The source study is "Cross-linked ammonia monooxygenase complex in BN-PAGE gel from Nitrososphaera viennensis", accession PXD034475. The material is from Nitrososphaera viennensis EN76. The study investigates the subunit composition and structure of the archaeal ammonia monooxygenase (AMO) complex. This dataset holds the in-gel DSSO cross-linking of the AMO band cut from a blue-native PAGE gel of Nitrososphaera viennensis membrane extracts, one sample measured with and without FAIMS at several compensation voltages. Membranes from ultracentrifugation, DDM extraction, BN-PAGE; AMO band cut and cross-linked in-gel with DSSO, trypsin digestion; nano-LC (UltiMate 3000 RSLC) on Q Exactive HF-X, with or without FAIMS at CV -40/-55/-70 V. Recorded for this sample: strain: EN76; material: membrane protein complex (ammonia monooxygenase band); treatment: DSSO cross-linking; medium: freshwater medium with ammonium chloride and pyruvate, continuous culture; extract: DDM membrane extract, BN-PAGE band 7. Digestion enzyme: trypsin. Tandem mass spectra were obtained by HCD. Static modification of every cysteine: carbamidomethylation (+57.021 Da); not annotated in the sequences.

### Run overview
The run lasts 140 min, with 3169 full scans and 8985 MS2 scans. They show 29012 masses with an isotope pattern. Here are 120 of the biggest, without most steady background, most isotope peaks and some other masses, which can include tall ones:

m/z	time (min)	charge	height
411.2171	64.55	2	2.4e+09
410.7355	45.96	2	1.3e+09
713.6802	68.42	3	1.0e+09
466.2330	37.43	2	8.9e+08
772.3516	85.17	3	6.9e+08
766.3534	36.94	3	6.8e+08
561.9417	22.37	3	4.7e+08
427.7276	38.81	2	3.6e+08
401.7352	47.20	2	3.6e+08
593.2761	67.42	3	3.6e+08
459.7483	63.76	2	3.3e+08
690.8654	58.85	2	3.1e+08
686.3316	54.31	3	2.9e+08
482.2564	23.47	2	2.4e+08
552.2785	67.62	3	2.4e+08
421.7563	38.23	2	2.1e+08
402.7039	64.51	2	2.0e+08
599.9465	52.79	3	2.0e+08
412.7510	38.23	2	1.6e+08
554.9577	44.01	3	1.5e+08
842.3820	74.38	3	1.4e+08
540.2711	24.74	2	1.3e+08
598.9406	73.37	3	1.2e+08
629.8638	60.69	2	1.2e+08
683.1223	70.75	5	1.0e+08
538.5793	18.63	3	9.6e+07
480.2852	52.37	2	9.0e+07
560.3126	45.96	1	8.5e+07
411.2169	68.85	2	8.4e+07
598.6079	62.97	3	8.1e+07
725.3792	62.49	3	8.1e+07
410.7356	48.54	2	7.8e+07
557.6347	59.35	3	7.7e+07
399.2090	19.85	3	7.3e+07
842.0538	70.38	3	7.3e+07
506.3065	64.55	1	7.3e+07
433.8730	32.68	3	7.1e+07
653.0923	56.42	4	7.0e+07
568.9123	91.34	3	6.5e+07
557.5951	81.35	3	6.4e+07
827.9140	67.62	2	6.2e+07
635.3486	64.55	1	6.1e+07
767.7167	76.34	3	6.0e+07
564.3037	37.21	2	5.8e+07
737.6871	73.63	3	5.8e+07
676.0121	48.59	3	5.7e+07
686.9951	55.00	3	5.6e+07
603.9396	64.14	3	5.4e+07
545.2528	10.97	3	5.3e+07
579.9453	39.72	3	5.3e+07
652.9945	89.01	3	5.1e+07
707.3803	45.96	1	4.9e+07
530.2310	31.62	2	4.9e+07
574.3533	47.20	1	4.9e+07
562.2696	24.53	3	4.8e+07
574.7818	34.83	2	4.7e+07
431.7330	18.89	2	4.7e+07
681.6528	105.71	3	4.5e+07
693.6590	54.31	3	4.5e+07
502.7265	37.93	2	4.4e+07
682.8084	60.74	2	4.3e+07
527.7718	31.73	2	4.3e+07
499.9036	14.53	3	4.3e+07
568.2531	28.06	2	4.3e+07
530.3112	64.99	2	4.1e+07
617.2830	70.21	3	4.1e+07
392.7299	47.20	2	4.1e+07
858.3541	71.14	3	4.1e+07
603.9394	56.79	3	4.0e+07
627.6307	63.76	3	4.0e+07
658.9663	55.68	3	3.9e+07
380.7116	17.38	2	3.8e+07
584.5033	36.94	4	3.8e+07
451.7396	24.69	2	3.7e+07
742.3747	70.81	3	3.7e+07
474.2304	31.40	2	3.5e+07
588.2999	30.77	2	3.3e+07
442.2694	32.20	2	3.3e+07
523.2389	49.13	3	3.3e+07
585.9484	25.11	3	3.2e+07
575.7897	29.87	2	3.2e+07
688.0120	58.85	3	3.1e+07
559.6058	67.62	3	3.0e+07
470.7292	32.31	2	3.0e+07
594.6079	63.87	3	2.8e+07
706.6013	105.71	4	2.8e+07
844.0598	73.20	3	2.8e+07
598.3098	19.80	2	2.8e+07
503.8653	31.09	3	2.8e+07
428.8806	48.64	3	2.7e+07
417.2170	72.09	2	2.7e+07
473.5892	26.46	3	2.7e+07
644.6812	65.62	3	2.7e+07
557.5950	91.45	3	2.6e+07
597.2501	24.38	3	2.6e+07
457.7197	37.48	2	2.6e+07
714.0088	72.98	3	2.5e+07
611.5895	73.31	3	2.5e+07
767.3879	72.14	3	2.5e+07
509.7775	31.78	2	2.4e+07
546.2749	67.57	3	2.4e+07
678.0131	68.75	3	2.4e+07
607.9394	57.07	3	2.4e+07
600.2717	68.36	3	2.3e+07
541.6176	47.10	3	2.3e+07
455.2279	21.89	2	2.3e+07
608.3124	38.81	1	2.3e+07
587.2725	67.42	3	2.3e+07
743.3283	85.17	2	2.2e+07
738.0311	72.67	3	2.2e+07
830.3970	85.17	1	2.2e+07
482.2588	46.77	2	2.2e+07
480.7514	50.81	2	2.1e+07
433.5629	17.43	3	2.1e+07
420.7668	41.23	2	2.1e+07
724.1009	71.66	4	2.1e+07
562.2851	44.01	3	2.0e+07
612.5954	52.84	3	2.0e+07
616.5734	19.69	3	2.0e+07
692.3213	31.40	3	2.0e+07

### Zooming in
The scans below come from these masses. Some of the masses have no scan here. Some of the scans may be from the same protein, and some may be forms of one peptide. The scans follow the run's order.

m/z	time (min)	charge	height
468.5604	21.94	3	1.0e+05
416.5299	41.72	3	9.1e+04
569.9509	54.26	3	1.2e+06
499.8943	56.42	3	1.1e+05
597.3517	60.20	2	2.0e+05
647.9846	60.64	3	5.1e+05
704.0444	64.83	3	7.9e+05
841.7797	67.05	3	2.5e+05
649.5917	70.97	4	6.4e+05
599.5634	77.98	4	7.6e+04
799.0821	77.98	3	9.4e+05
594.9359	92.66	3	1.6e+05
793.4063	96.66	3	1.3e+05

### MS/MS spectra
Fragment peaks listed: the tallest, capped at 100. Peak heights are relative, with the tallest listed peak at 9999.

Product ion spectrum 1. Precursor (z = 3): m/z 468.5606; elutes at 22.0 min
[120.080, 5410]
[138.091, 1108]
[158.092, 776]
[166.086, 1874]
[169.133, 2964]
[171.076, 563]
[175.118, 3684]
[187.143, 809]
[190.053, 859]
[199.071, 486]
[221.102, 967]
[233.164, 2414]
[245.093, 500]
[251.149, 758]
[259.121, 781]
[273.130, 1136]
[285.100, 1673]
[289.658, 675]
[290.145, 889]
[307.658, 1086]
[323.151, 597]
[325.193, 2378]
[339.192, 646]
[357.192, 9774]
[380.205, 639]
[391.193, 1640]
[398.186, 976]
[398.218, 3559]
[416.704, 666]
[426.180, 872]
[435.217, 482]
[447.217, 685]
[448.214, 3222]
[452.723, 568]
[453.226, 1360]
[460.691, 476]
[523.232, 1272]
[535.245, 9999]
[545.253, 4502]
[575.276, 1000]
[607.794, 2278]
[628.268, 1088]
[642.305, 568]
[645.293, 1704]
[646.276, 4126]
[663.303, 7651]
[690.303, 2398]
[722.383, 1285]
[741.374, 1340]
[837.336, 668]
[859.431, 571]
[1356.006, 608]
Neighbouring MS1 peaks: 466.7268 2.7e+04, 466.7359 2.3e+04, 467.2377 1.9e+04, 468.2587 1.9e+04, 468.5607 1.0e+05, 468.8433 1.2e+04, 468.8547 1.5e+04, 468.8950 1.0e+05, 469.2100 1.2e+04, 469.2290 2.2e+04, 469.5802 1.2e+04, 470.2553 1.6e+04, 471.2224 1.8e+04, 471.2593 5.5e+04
Likeliest peptide: FIHM[Oxidation]PVQSGSER
How sure: 99%
Alternative assignments: n/a
Protein: tRNA-t(6)A37 methylthiotransferase (NVIE_010980, A0A060HQ69)
Identified fragments: 120.08 imm. F | 158.09 y1-NH3 | 175.12 y1 | 233.16 a2 | 245.09 internal M[Oxidation]P | 251.15 internal IH | 259.12 y5-H2O++ | 273.13 b4++ | 285.10 internal HM[Oxidation] | 323.15 y6-H2O++ | 380.21 b3-H2O | 391.19 y3 | 398.19 internal IHM[Oxidation] | 398.22 b3 | 435.22 b7++ | 448.21 y4 | 535.25 y5 | 545.25 b4 | 642.31 b5 | 645.29 y6-H2O | 646.28 y6-NH3 | 663.30 y6 | 741.37 b6 | 859.43 y8

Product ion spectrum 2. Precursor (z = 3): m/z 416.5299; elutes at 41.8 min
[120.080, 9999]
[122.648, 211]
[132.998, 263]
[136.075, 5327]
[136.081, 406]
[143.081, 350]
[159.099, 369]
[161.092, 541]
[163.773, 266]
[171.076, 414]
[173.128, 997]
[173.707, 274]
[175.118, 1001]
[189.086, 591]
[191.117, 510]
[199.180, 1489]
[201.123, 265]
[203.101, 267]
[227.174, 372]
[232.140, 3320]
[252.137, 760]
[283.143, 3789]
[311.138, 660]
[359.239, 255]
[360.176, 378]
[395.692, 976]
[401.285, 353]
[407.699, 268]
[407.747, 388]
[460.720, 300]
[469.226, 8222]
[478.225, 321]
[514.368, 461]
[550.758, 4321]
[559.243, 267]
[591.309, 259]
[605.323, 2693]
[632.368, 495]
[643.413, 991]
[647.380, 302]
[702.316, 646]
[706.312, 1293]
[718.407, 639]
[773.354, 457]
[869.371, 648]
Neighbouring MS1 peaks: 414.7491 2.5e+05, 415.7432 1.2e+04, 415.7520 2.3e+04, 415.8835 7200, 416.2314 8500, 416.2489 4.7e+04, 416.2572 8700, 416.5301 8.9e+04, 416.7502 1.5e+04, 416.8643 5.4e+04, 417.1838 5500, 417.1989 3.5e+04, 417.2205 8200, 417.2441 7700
Likeliest peptide: FYFATDRDGR
How sure: 99%
Alternative assignments: n/a
Protein: Putative FMN-binding pyridoxamine 5'-phosphate oxidase (NVIE_010110, A0A060HPW2)
Identified fragments: 120.08 imm. F | 136.08 imm. Y | 175.12 y1 | 232.14 y2 | 252.14 y4++ | 283.14 a2 | 311.14 b2 | 360.18 y6++ | 395.69 y7++ | 469.23 y8++ | 550.76 y9++ | 702.32 y6-NH3 | 773.35 y7-NH3

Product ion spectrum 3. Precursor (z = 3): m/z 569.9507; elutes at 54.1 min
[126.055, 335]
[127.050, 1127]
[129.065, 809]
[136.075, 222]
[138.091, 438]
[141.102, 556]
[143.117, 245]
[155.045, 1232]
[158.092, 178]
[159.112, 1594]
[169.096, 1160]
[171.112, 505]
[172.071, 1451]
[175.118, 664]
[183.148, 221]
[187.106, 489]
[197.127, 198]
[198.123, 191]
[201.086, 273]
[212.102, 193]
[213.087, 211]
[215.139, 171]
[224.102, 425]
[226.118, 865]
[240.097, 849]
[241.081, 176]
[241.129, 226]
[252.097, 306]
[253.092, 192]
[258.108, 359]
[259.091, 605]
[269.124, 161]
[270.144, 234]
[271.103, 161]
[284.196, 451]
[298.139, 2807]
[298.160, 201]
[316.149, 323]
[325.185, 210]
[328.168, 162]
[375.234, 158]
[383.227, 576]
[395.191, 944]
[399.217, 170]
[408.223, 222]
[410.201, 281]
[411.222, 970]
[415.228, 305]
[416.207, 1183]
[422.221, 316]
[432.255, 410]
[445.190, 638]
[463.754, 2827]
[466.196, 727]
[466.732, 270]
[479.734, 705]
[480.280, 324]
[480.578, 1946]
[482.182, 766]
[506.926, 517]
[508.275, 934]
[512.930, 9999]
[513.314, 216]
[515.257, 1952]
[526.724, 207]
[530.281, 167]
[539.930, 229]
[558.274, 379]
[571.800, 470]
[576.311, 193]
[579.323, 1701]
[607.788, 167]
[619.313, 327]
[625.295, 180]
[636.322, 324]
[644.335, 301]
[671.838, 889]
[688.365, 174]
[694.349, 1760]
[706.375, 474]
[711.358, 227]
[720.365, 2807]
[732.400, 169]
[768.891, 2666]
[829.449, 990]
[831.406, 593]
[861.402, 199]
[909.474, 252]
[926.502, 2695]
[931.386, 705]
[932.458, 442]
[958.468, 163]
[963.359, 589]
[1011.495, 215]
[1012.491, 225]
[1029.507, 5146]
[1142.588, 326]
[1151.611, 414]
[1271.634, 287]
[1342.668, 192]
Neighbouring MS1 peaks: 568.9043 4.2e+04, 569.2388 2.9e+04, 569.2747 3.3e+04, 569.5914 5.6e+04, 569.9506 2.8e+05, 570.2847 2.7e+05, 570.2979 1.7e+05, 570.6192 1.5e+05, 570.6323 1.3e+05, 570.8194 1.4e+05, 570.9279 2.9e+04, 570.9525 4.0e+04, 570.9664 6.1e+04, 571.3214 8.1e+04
Likeliest peptide: GNPPAEIPTHDFGSLR
How sure: 99%
Alternative assignments: n/a
Protein: Uncharacterized protein (NVIE_013950, A0A060HK17)
Identified fragments: 155.05 b2-NH3 | 158.09 y1-NH3 | 172.07 b2 | 175.12 y1 | 241.13 a3 | 252.10 b3-NH3 | 269.12 b3 | 298.14 internal PAE | 375.23 y3 | 395.19 internal PPAE | 411.22 internal PAEI | 415.23 y4-NH3 | 416.21 y7++ | 432.26 y4 | 466.73 y8++ | 480.58 y13+++ | 508.28 internal PPAEI | 512.93 y14+++ | 515.26 y9++ | 571.80 y10++ | 579.32 y5 | 636.32 y11++ | 671.84 y12++ | 694.35 y6 | 711.36 y13-H2O++ | 720.37 y13++ | 768.89 y14++ | 831.41 y7 | 932.46 y8 | 1011.50 y9-H2O | 1012.49 y9-H2O isotope | 1029.51 y9 | 1142.59 y10 | 1271.63 y11 | 1342.67 y12

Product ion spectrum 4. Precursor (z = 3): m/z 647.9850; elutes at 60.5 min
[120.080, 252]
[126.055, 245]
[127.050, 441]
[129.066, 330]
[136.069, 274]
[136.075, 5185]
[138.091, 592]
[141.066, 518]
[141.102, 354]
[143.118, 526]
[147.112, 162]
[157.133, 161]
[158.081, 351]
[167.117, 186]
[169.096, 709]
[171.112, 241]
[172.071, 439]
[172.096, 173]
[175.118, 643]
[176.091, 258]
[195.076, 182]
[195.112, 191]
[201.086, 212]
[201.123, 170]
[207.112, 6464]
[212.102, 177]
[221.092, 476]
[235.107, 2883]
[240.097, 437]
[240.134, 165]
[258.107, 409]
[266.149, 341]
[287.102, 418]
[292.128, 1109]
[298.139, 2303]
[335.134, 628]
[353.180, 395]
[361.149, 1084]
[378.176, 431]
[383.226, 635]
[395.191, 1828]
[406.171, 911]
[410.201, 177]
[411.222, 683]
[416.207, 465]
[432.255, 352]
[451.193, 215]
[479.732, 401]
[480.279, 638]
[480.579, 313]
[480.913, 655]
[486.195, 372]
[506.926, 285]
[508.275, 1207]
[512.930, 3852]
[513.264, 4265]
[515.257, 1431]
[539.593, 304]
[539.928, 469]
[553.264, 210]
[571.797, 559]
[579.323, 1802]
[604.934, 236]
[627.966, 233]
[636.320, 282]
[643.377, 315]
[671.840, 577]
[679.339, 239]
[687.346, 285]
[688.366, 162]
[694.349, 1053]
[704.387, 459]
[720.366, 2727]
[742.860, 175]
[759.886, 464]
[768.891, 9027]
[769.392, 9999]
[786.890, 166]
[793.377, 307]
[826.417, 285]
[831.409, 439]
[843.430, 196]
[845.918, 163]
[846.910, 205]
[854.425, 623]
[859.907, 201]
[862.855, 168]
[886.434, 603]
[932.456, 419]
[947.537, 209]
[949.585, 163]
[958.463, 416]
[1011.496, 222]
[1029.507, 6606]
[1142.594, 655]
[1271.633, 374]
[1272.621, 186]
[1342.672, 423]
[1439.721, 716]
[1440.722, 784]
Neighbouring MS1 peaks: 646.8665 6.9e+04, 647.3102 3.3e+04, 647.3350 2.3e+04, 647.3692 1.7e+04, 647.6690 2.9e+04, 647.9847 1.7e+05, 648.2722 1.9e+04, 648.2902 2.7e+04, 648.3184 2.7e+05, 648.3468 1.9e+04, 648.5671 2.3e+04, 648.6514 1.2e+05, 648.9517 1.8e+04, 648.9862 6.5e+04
Compared with scan 3, the neutral mass is about 234.10 Da heavier. Shared peaks include that scan's y10, y10++, y11, y11++, y12, y12++, y13++ and y14++. Shifted by that mass: scan 3's b2 to 406.17 (b4 here).
Likeliest peptide: AYGNPPAEIPTHDFGSLR
How sure: 99%
Alternative assignments: n/a
Protein: Uncharacterized protein (NVIE_013950, A0A060HK17)
Identified fragments: 120.08 imm. F | 136.08 imm. Y | 141.10 internal PA-CO | 167.12 internal PP-CO | 169.10 internal PA | 172.07 internal GN | 175.12 y1 | 195.11 internal PP | 201.09 internal AE | 201.12 internal SL | 207.11 a2 | 212.10 internal NP | 221.09 internal YG | 235.11 b2 | 266.15 internal PPA | 292.13 b3 | 298.14 internal PAE | 335.13 internal YGN | 378.18 a4 | 395.19 internal PPAE | 406.17 b4 | 411.22 internal PAEI | 416.21 y7++ | 432.26 y4 | 451.19 internal PTHD | 486.20 b5-NH3 | 508.28 internal PPAEI | 515.26 y9++ | 571.80 y10++ | 579.32 y5 | 636.32 y11++ | 671.84 y12++ | 694.35 y6 | 720.37 y13++ | 759.89 y14-H2O++ | 768.89 y14++ | 769.39 y14++ isotope | 831.41 y7 | 854.43 y16++ | 932.46 y8 | 1011.50 y9-H2O | 1029.51 y9 | 1142.59 y10 | 1271.63 y11 | 1342.67 y12 | 1439.72 y13 | 1440.72 y13 isotope

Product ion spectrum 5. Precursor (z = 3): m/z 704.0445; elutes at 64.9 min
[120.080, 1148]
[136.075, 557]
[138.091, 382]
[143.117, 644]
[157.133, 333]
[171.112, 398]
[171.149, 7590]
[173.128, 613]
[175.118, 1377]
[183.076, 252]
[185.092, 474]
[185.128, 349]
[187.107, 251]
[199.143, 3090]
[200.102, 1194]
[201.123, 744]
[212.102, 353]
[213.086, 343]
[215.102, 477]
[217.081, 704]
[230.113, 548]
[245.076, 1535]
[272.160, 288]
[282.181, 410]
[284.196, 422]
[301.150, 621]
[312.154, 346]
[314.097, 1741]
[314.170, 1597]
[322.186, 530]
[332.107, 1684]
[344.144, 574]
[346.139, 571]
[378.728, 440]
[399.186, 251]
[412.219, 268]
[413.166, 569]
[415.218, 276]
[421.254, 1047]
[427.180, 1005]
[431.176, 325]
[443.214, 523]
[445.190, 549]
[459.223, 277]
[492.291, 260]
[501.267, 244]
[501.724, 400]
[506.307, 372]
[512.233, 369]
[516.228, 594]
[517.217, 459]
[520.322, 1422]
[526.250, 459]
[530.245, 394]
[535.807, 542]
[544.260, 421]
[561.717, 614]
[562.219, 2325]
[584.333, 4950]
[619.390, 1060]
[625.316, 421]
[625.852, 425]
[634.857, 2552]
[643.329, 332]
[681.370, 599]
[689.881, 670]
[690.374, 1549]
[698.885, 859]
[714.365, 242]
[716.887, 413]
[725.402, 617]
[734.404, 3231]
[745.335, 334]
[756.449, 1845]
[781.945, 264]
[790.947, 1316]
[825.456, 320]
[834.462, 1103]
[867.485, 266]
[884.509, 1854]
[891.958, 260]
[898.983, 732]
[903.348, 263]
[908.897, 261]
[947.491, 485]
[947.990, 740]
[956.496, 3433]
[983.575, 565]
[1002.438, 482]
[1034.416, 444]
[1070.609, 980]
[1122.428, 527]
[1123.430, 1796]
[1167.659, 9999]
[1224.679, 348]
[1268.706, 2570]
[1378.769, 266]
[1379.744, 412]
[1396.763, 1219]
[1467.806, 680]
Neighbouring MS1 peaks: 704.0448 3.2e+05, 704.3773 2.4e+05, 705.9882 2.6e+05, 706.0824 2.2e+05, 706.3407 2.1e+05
Likeliest peptide: VVDESLAQTPSVQHVVVFR
How sure: 99%
Alternative assignments: n/a
Protein: Acetate--CoA ligase (acsA1, A0A060HI65)
Identified fragments: 120.08 imm. F | 157.13 internal LA-CO | 171.15 a2 | 173.13 internal SL-CO | 175.12 y1 | 185.09 internal PS | 185.13 internal LA | 187.11 internal SV | 199.14 b2 | 200.10 internal AQ | 201.12 internal SL | 212.10 internal QT-H2O | 215.10 internal VD | 217.08 internal ES | 230.11 internal QT | 245.08 internal DE | 272.16 internal SLA | 301.15 internal AQT | 314.10 internal DES-H2O | 314.17 b3 | 322.19 y2 | 332.11 internal DES | 344.14 internal VDE | 378.73 y6++ | 412.22 internal PSVQ | 415.22 a4 | 421.25 y3 | 431.18 internal VDES | 443.21 b4 | 445.19 internal DESL | 492.29 y8++ | 512.23 b5-H2O | 520.32 y4 | 530.25 b5 | 535.81 y9++ | 584.33 y10++ | 619.39 y5 | 625.32 b6-H2O | 625.85 y11-H2O++ | 634.86 y11++ | 643.33 b6 | 689.88 y12-H2O++ | 690.37 y12-NH3++ | 698.89 y12++ | 714.37 b7 | 725.40 y13-H2O++ | 734.40 y13++ | 756.45 y6 | 781.95 y14-H2O++ | 790.95 y14++ | 825.46 y15-H2O++ | 834.46 y15++ | 867.49 y7-NH3 | 884.51 y7 | 898.98 y16++ | 947.49 y17-H2O++ | 947.99 y17-NH3++ | 956.50 y17++ | 983.58 y8 | 1070.61 y9 | 1167.66 y10 | 1268.71 y11 | 1379.74 y12-NH3 | 1396.76 y12 | 1467.81 y13

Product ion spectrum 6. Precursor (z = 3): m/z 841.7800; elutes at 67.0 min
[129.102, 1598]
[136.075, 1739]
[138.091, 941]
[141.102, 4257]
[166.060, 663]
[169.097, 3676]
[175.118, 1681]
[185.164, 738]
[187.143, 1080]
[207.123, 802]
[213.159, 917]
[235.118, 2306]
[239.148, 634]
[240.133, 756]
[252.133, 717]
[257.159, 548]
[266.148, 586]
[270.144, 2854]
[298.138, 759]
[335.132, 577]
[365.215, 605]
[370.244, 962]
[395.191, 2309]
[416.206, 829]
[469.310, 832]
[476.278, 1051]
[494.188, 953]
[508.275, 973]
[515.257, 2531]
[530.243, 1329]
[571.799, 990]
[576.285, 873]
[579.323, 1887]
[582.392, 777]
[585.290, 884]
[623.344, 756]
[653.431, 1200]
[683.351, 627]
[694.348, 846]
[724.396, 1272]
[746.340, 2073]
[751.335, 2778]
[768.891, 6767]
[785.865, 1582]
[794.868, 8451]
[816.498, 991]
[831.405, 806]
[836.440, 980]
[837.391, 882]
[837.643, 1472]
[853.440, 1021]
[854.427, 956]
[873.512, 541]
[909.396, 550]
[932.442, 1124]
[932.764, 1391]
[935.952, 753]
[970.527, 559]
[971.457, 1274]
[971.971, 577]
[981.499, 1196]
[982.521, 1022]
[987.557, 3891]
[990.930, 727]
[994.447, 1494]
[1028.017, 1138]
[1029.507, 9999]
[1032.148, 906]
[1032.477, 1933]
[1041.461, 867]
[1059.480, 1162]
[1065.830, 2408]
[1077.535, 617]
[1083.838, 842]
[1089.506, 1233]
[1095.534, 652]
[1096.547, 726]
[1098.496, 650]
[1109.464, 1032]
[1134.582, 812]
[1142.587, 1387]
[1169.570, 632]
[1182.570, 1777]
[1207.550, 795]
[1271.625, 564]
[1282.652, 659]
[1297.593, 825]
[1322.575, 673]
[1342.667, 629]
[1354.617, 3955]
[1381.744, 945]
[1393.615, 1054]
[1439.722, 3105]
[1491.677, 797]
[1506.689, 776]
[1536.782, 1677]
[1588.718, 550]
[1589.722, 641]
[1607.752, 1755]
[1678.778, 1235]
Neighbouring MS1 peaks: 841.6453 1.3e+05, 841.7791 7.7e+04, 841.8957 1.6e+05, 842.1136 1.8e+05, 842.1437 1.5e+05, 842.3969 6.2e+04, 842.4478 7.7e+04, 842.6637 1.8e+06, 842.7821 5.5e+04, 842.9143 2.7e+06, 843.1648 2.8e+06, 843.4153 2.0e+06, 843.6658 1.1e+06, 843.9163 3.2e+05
Relative to scan 4, this peptide measures about 581.38 Da heavier. Shared peaks include that scan's y9++, y10, y10++, y11, y12, y13, y14++ and y16++. Shifted by that mass: that scan's b2 to 816.50 (b7 here), b3 to 873.51 (b8 here), b4 to 987.56 (b9 here).
Likeliest peptide: KQIVLAYGNPPAEIPTHDFGSLR
How sure: 99%
Alternative assignments: n/a
Protein: Uncharacterized protein (NVIE_013950, A0A060HK17)
Identified fragments: 136.08 imm. Y | 175.12 y1 | 239.15 b2-H2O | 240.13 b2-NH3 | 257.16 b2 | 266.15 internal PPA | 298.14 internal PAE | 335.13 internal YGN | 370.24 b3 | 395.19 internal PPAE | 416.21 y7++ | 469.31 b4 | 508.28 internal PPAEI | 515.26 y9++ | 571.80 y10++ | 579.32 y5 | 582.39 b5 | 653.43 b6 | 694.35 y6 | 768.89 y14++ | 816.50 b7 | 831.41 y7 | 854.43 y16++ | 873.51 b8 | 932.44 y8 | 935.95 y17++ | 970.53 b9-NH3 | 987.56 b9 | 1028.02 y19++ | 1029.51 y9 | 1077.54 y20++ | 1142.59 y10 | 1271.63 y11 | 1342.67 y12 | 1381.74 b13 | 1439.72 y13 | 1536.78 y14

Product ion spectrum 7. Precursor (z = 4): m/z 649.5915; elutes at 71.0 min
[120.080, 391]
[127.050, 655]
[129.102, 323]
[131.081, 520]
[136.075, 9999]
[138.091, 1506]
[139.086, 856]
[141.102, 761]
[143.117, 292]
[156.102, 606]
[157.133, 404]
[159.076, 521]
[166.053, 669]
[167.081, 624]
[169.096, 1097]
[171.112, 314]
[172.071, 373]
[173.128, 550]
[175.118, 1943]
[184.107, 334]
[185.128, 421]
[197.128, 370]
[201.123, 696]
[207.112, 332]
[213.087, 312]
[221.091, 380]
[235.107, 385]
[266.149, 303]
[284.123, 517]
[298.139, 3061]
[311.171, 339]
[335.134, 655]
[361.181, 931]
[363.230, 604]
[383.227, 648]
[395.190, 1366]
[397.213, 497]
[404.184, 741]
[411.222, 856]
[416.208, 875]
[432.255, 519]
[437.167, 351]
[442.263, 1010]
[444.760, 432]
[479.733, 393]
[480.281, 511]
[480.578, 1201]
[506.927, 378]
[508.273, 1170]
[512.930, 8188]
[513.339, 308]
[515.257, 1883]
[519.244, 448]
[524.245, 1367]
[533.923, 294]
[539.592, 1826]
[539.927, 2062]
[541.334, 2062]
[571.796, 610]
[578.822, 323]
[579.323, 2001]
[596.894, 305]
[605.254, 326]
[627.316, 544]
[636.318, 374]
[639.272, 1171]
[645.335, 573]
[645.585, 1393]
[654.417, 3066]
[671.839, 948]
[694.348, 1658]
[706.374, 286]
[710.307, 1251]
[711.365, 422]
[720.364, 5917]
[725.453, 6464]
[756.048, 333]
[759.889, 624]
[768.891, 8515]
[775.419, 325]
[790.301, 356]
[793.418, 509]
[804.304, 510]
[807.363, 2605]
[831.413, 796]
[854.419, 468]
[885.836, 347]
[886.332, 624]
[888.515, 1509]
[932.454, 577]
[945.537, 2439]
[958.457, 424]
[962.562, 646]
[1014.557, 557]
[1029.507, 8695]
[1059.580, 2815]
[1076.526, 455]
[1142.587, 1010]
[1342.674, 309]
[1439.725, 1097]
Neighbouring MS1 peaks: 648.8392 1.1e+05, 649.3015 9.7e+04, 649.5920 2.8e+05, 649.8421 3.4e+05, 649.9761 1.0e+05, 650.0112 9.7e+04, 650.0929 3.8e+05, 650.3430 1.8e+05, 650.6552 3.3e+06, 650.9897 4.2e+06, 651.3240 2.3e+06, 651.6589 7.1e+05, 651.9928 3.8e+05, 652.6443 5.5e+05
Likeliest peptide: unassigned

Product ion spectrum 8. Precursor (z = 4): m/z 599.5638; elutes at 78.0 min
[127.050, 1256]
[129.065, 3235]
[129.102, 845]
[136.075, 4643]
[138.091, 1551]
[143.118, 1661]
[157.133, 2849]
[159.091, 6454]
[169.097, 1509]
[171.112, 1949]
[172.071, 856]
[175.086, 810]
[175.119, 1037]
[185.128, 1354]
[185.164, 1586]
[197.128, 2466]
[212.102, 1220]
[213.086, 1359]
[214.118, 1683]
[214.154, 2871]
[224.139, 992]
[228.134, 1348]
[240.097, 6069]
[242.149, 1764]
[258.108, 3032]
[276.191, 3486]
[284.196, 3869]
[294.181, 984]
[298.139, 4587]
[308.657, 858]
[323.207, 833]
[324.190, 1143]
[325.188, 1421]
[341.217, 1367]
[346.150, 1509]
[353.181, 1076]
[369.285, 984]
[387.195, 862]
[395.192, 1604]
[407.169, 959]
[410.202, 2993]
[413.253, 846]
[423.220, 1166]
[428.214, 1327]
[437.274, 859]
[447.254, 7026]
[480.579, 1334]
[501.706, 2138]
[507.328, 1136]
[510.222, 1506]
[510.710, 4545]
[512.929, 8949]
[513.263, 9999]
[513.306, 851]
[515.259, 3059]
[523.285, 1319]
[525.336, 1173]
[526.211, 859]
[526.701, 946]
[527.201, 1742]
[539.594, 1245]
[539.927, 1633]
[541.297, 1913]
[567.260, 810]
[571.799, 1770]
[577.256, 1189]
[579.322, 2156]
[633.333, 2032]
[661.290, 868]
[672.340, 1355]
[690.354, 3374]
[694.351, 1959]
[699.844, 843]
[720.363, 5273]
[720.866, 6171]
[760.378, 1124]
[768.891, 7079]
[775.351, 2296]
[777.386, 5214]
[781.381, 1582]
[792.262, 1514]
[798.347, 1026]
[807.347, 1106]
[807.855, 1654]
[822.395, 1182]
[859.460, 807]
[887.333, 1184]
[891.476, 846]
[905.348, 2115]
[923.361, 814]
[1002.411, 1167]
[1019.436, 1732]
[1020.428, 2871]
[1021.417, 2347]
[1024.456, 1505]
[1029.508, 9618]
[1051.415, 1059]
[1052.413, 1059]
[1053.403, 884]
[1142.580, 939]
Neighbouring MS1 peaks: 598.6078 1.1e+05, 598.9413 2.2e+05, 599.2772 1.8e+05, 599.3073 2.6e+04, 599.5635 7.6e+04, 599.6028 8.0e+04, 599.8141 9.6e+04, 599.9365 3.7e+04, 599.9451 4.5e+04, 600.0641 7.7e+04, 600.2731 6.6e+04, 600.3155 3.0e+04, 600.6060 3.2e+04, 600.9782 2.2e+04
Against scan 6, the neutral mass is about 128.09 Da lighter. The peaks in common include scan 6's y1, y5, y6, y9, y9++, y10, y10++ and y14++. Moved by the same mass: that scan's b3 to 242.15 (b2 here), b4 to 341.22 (b3 here), b6 to 525.34 (b5 here), b9 to 859.46 (b8 here).
Likeliest peptide: QIVLAYGNPPAEIPTHDFGSLR
How sure: 90%
Alternative assignments: n/a
Protein: Uncharacterized protein (NVIE_013950, A0A060HK17)
Identified fragments: 136.08 imm. Y | 175.12 y1 | 214.15 a2 | 224.14 b2-H2O | 242.15 b2 | 284.20 internal VLA | 298.14 internal PAE | 323.21 b3-H2O | 324.19 b3-NH3 | 341.22 b3 | 395.19 internal PPAE | 437.27 b4-NH3 | 480.58 y13+++ | 507.33 b5-H2O | 512.93 y14+++ | 513.26 y14+++ isotope | 515.26 y9++ | 525.34 b5 | 571.80 y10++ | 579.32 y5 | 694.35 y6 | 720.36 y13++ | 720.87 y13++ isotope | 760.38 y14-NH3++ | 768.89 y14++ | 859.46 b8 | 1029.51 y9 | 1142.58 y10

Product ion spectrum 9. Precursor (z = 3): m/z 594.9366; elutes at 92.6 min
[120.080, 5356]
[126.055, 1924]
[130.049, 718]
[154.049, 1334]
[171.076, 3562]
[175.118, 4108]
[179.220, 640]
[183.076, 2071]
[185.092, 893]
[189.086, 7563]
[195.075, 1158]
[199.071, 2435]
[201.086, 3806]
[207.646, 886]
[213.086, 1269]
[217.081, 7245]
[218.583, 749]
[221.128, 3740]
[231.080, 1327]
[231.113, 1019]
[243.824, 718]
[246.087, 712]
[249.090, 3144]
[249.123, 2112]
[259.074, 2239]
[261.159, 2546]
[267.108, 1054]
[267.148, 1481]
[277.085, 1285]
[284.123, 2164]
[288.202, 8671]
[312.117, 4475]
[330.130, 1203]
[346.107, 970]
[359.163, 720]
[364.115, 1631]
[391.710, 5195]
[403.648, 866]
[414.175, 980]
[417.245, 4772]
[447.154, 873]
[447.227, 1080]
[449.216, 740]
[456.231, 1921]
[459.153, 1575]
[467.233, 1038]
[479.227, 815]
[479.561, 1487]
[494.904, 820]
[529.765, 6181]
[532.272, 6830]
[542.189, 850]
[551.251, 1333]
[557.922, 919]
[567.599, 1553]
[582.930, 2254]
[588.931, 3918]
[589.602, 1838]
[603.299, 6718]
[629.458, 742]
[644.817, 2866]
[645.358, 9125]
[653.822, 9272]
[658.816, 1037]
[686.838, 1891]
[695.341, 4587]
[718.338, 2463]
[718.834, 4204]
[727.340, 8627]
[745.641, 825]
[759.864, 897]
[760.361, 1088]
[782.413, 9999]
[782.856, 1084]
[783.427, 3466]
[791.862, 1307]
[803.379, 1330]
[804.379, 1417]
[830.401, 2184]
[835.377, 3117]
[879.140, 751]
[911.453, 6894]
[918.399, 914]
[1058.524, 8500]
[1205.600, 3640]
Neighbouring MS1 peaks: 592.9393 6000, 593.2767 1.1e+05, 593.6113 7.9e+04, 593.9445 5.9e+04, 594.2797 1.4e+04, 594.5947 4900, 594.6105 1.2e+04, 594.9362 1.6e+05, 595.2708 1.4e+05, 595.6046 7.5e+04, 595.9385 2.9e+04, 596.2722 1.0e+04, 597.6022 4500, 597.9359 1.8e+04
Likeliest peptide: [Acetyl]-ASEM[Oxidation]TFFEHIDELR
How sure: 99%
Alternative assignments: n/a
Protein: Sec-independent protein translocase protein TatC (tatC, A0A060HQH9)
Identified fragments: 120.08 imm. F | 175.12 y1 | 183.08 b2-H2O | 189.09 internal SE-CO | 199.07 internal SE-H2O | 201.09 b2 | 217.08 internal SE | 221.13 internal TF-CO | 231.08 internal M[Oxidation]T-H2O | 231.11 internal TF-H2O | 249.09 internal M[Oxidation]T | 249.12 internal TF | 259.07 internal EM[Oxidation]-H2O | 267.11 internal EH | 277.09 internal EM[Oxidation] | 288.20 y2 | 312.12 b3-H2O | 330.13 b3 | 346.11 internal SEM[Oxidation]-H2O | 364.12 internal SEM[Oxidation] | 391.71 y6++ | 414.18 internal FEH | 417.25 y3 | 447.23 y7-H2O++ | 456.23 y7++ | 459.15 b4-H2O | 529.77 y8++ | 532.27 y4 | 588.93 parent-H2O+++ | 603.30 y9++ | 644.82 y10-H2O++ | 645.36 y5 | 653.82 y10++ | 695.34 y11-CH4SO++ | 718.34 y11-H2O++ | 718.83 y11-NH3++ | 727.34 y11++ | 759.86 y12-CH4SO++ | 760.36 y12-CH4SO++ isotope | 782.41 y6 | 782.86 y12-H2O++ | 791.86 y12++ | 803.38 y13-CH4SO++ | 835.38 y13++ | 911.45 y7 | 1058.52 y8 | 1205.60 y9

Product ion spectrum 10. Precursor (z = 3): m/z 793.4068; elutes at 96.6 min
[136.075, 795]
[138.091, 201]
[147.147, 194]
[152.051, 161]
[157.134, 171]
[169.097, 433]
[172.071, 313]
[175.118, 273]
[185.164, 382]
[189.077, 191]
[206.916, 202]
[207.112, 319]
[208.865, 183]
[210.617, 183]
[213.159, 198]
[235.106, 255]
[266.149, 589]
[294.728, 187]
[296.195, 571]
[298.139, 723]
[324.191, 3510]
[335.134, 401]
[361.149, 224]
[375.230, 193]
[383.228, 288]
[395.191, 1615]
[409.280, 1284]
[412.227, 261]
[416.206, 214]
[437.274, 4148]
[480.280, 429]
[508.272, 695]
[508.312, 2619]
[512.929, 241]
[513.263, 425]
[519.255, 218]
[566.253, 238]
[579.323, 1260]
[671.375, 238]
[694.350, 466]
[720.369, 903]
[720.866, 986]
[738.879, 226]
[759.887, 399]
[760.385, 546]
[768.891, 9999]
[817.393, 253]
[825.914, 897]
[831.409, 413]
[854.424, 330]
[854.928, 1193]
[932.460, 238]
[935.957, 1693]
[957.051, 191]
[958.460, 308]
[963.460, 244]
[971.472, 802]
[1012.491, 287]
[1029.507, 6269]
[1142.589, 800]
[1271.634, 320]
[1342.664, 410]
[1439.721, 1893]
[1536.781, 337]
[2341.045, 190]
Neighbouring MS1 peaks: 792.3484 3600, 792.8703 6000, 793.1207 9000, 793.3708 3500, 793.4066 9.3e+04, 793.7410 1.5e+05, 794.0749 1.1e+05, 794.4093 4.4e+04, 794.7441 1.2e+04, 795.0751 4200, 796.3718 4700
Compared with scan 8, this peptide measures about 17.03 Da lighter. Recurring here: that scan's y1, y5, y6, y9, y10, y13++ and y14++. Moved by the same mass: that scan's b3 to 324.19, b5 to 508.31.
Likeliest peptide: [Gln->pyro-Glu]-QIVLAYGNPPAEIPTHDFGSLR
How sure: 99%
Alternative assignments: n/a
Protein: Uncharacterized protein (NVIE_013950, A0A060HK17)
Identified fragments: 136.08 imm. Y | 169.10 internal PA | 172.07 internal GN | 175.12 y1 | 185.16 internal IV-CO | 207.11 b2-H2O | 213.16 internal IV | 235.11 internal AY | 266.15 internal PPA | 296.20 a3 | 298.14 internal PAE | 324.19 b3 | 335.13 internal YGN | 375.23 y3 | 395.19 internal PPAE | 409.28 a4 | 416.21 y7++ | 437.27 b4 | 508.27 internal PPAEI | 508.31 b5 | 579.32 y5 | 671.38 b6 | 694.35 y6 | 720.37 y13++ | 720.87 y13++ isotope | 759.89 y14-H2O++ | 760.39 y14-NH3++ | 768.89 y14++ | 817.39 y15-NH3++ | 825.91 y15++ | 831.41 y7 | 854.42 y16++ | 932.46 y8 | 935.96 y17++ | 971.47 y18++ | 1012.49 y9-NH3 | 1029.51 y9 | 1142.59 y10 | 1271.63 y11 | 1342.66 y12 | 1439.72 y13 | 1536.78 y14

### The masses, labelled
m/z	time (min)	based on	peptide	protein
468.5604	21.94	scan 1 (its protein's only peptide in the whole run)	FIHM[Oxidation]PVQSGSER	tRNA-t(6)A37 methylthiotransferase (A0A060HQ69) (rests on one peptide)
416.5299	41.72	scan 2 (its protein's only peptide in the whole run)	FYFATDRDGR	Putative FMN-binding pyridoxamine 5'-phosphate oxidase (A0A060HPW2) (rests on one peptide)
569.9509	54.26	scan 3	GNPPAEIPTHDFGSLR	Uncharacterized protein (A0A060HK17)
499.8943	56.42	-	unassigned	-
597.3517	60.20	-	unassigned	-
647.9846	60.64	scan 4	AYGNPPAEIPTHDFGSLR	Uncharacterized protein (A0A060HK17)
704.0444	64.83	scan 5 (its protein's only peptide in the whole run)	VVDESLAQTPSVQHVVVFR	acsA1 (rests on one peptide)
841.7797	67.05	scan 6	KQIVLAYGNPPAEIPTHDFGSLR	Uncharacterized protein (A0A060HK17)
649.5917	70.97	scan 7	unassigned	-
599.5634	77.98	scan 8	QIVLAYGNPPAEIPTHDFGSLR	Uncharacterized protein (A0A060HK17)
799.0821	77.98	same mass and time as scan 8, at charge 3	QIVLAYGNPPAEIPTHDFGSLR	Uncharacterized protein (A0A060HK17)
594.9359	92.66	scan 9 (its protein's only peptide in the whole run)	[Acetyl]-ASEM[Oxidation]TFFEHIDELR	tatC (rests on one peptide)
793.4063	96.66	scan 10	[Gln->pyro-Glu]-QIVLAYGNPPAEIPTHDFGSLR	Uncharacterized protein (A0A060HK17)

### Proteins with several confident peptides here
- Scans 3, 4, 6, 8 and 10: 4 peptides of Uncharacterized protein (NVIE_013950, A0A060HK17). These scans cover residues 168-190 of its 190 residues.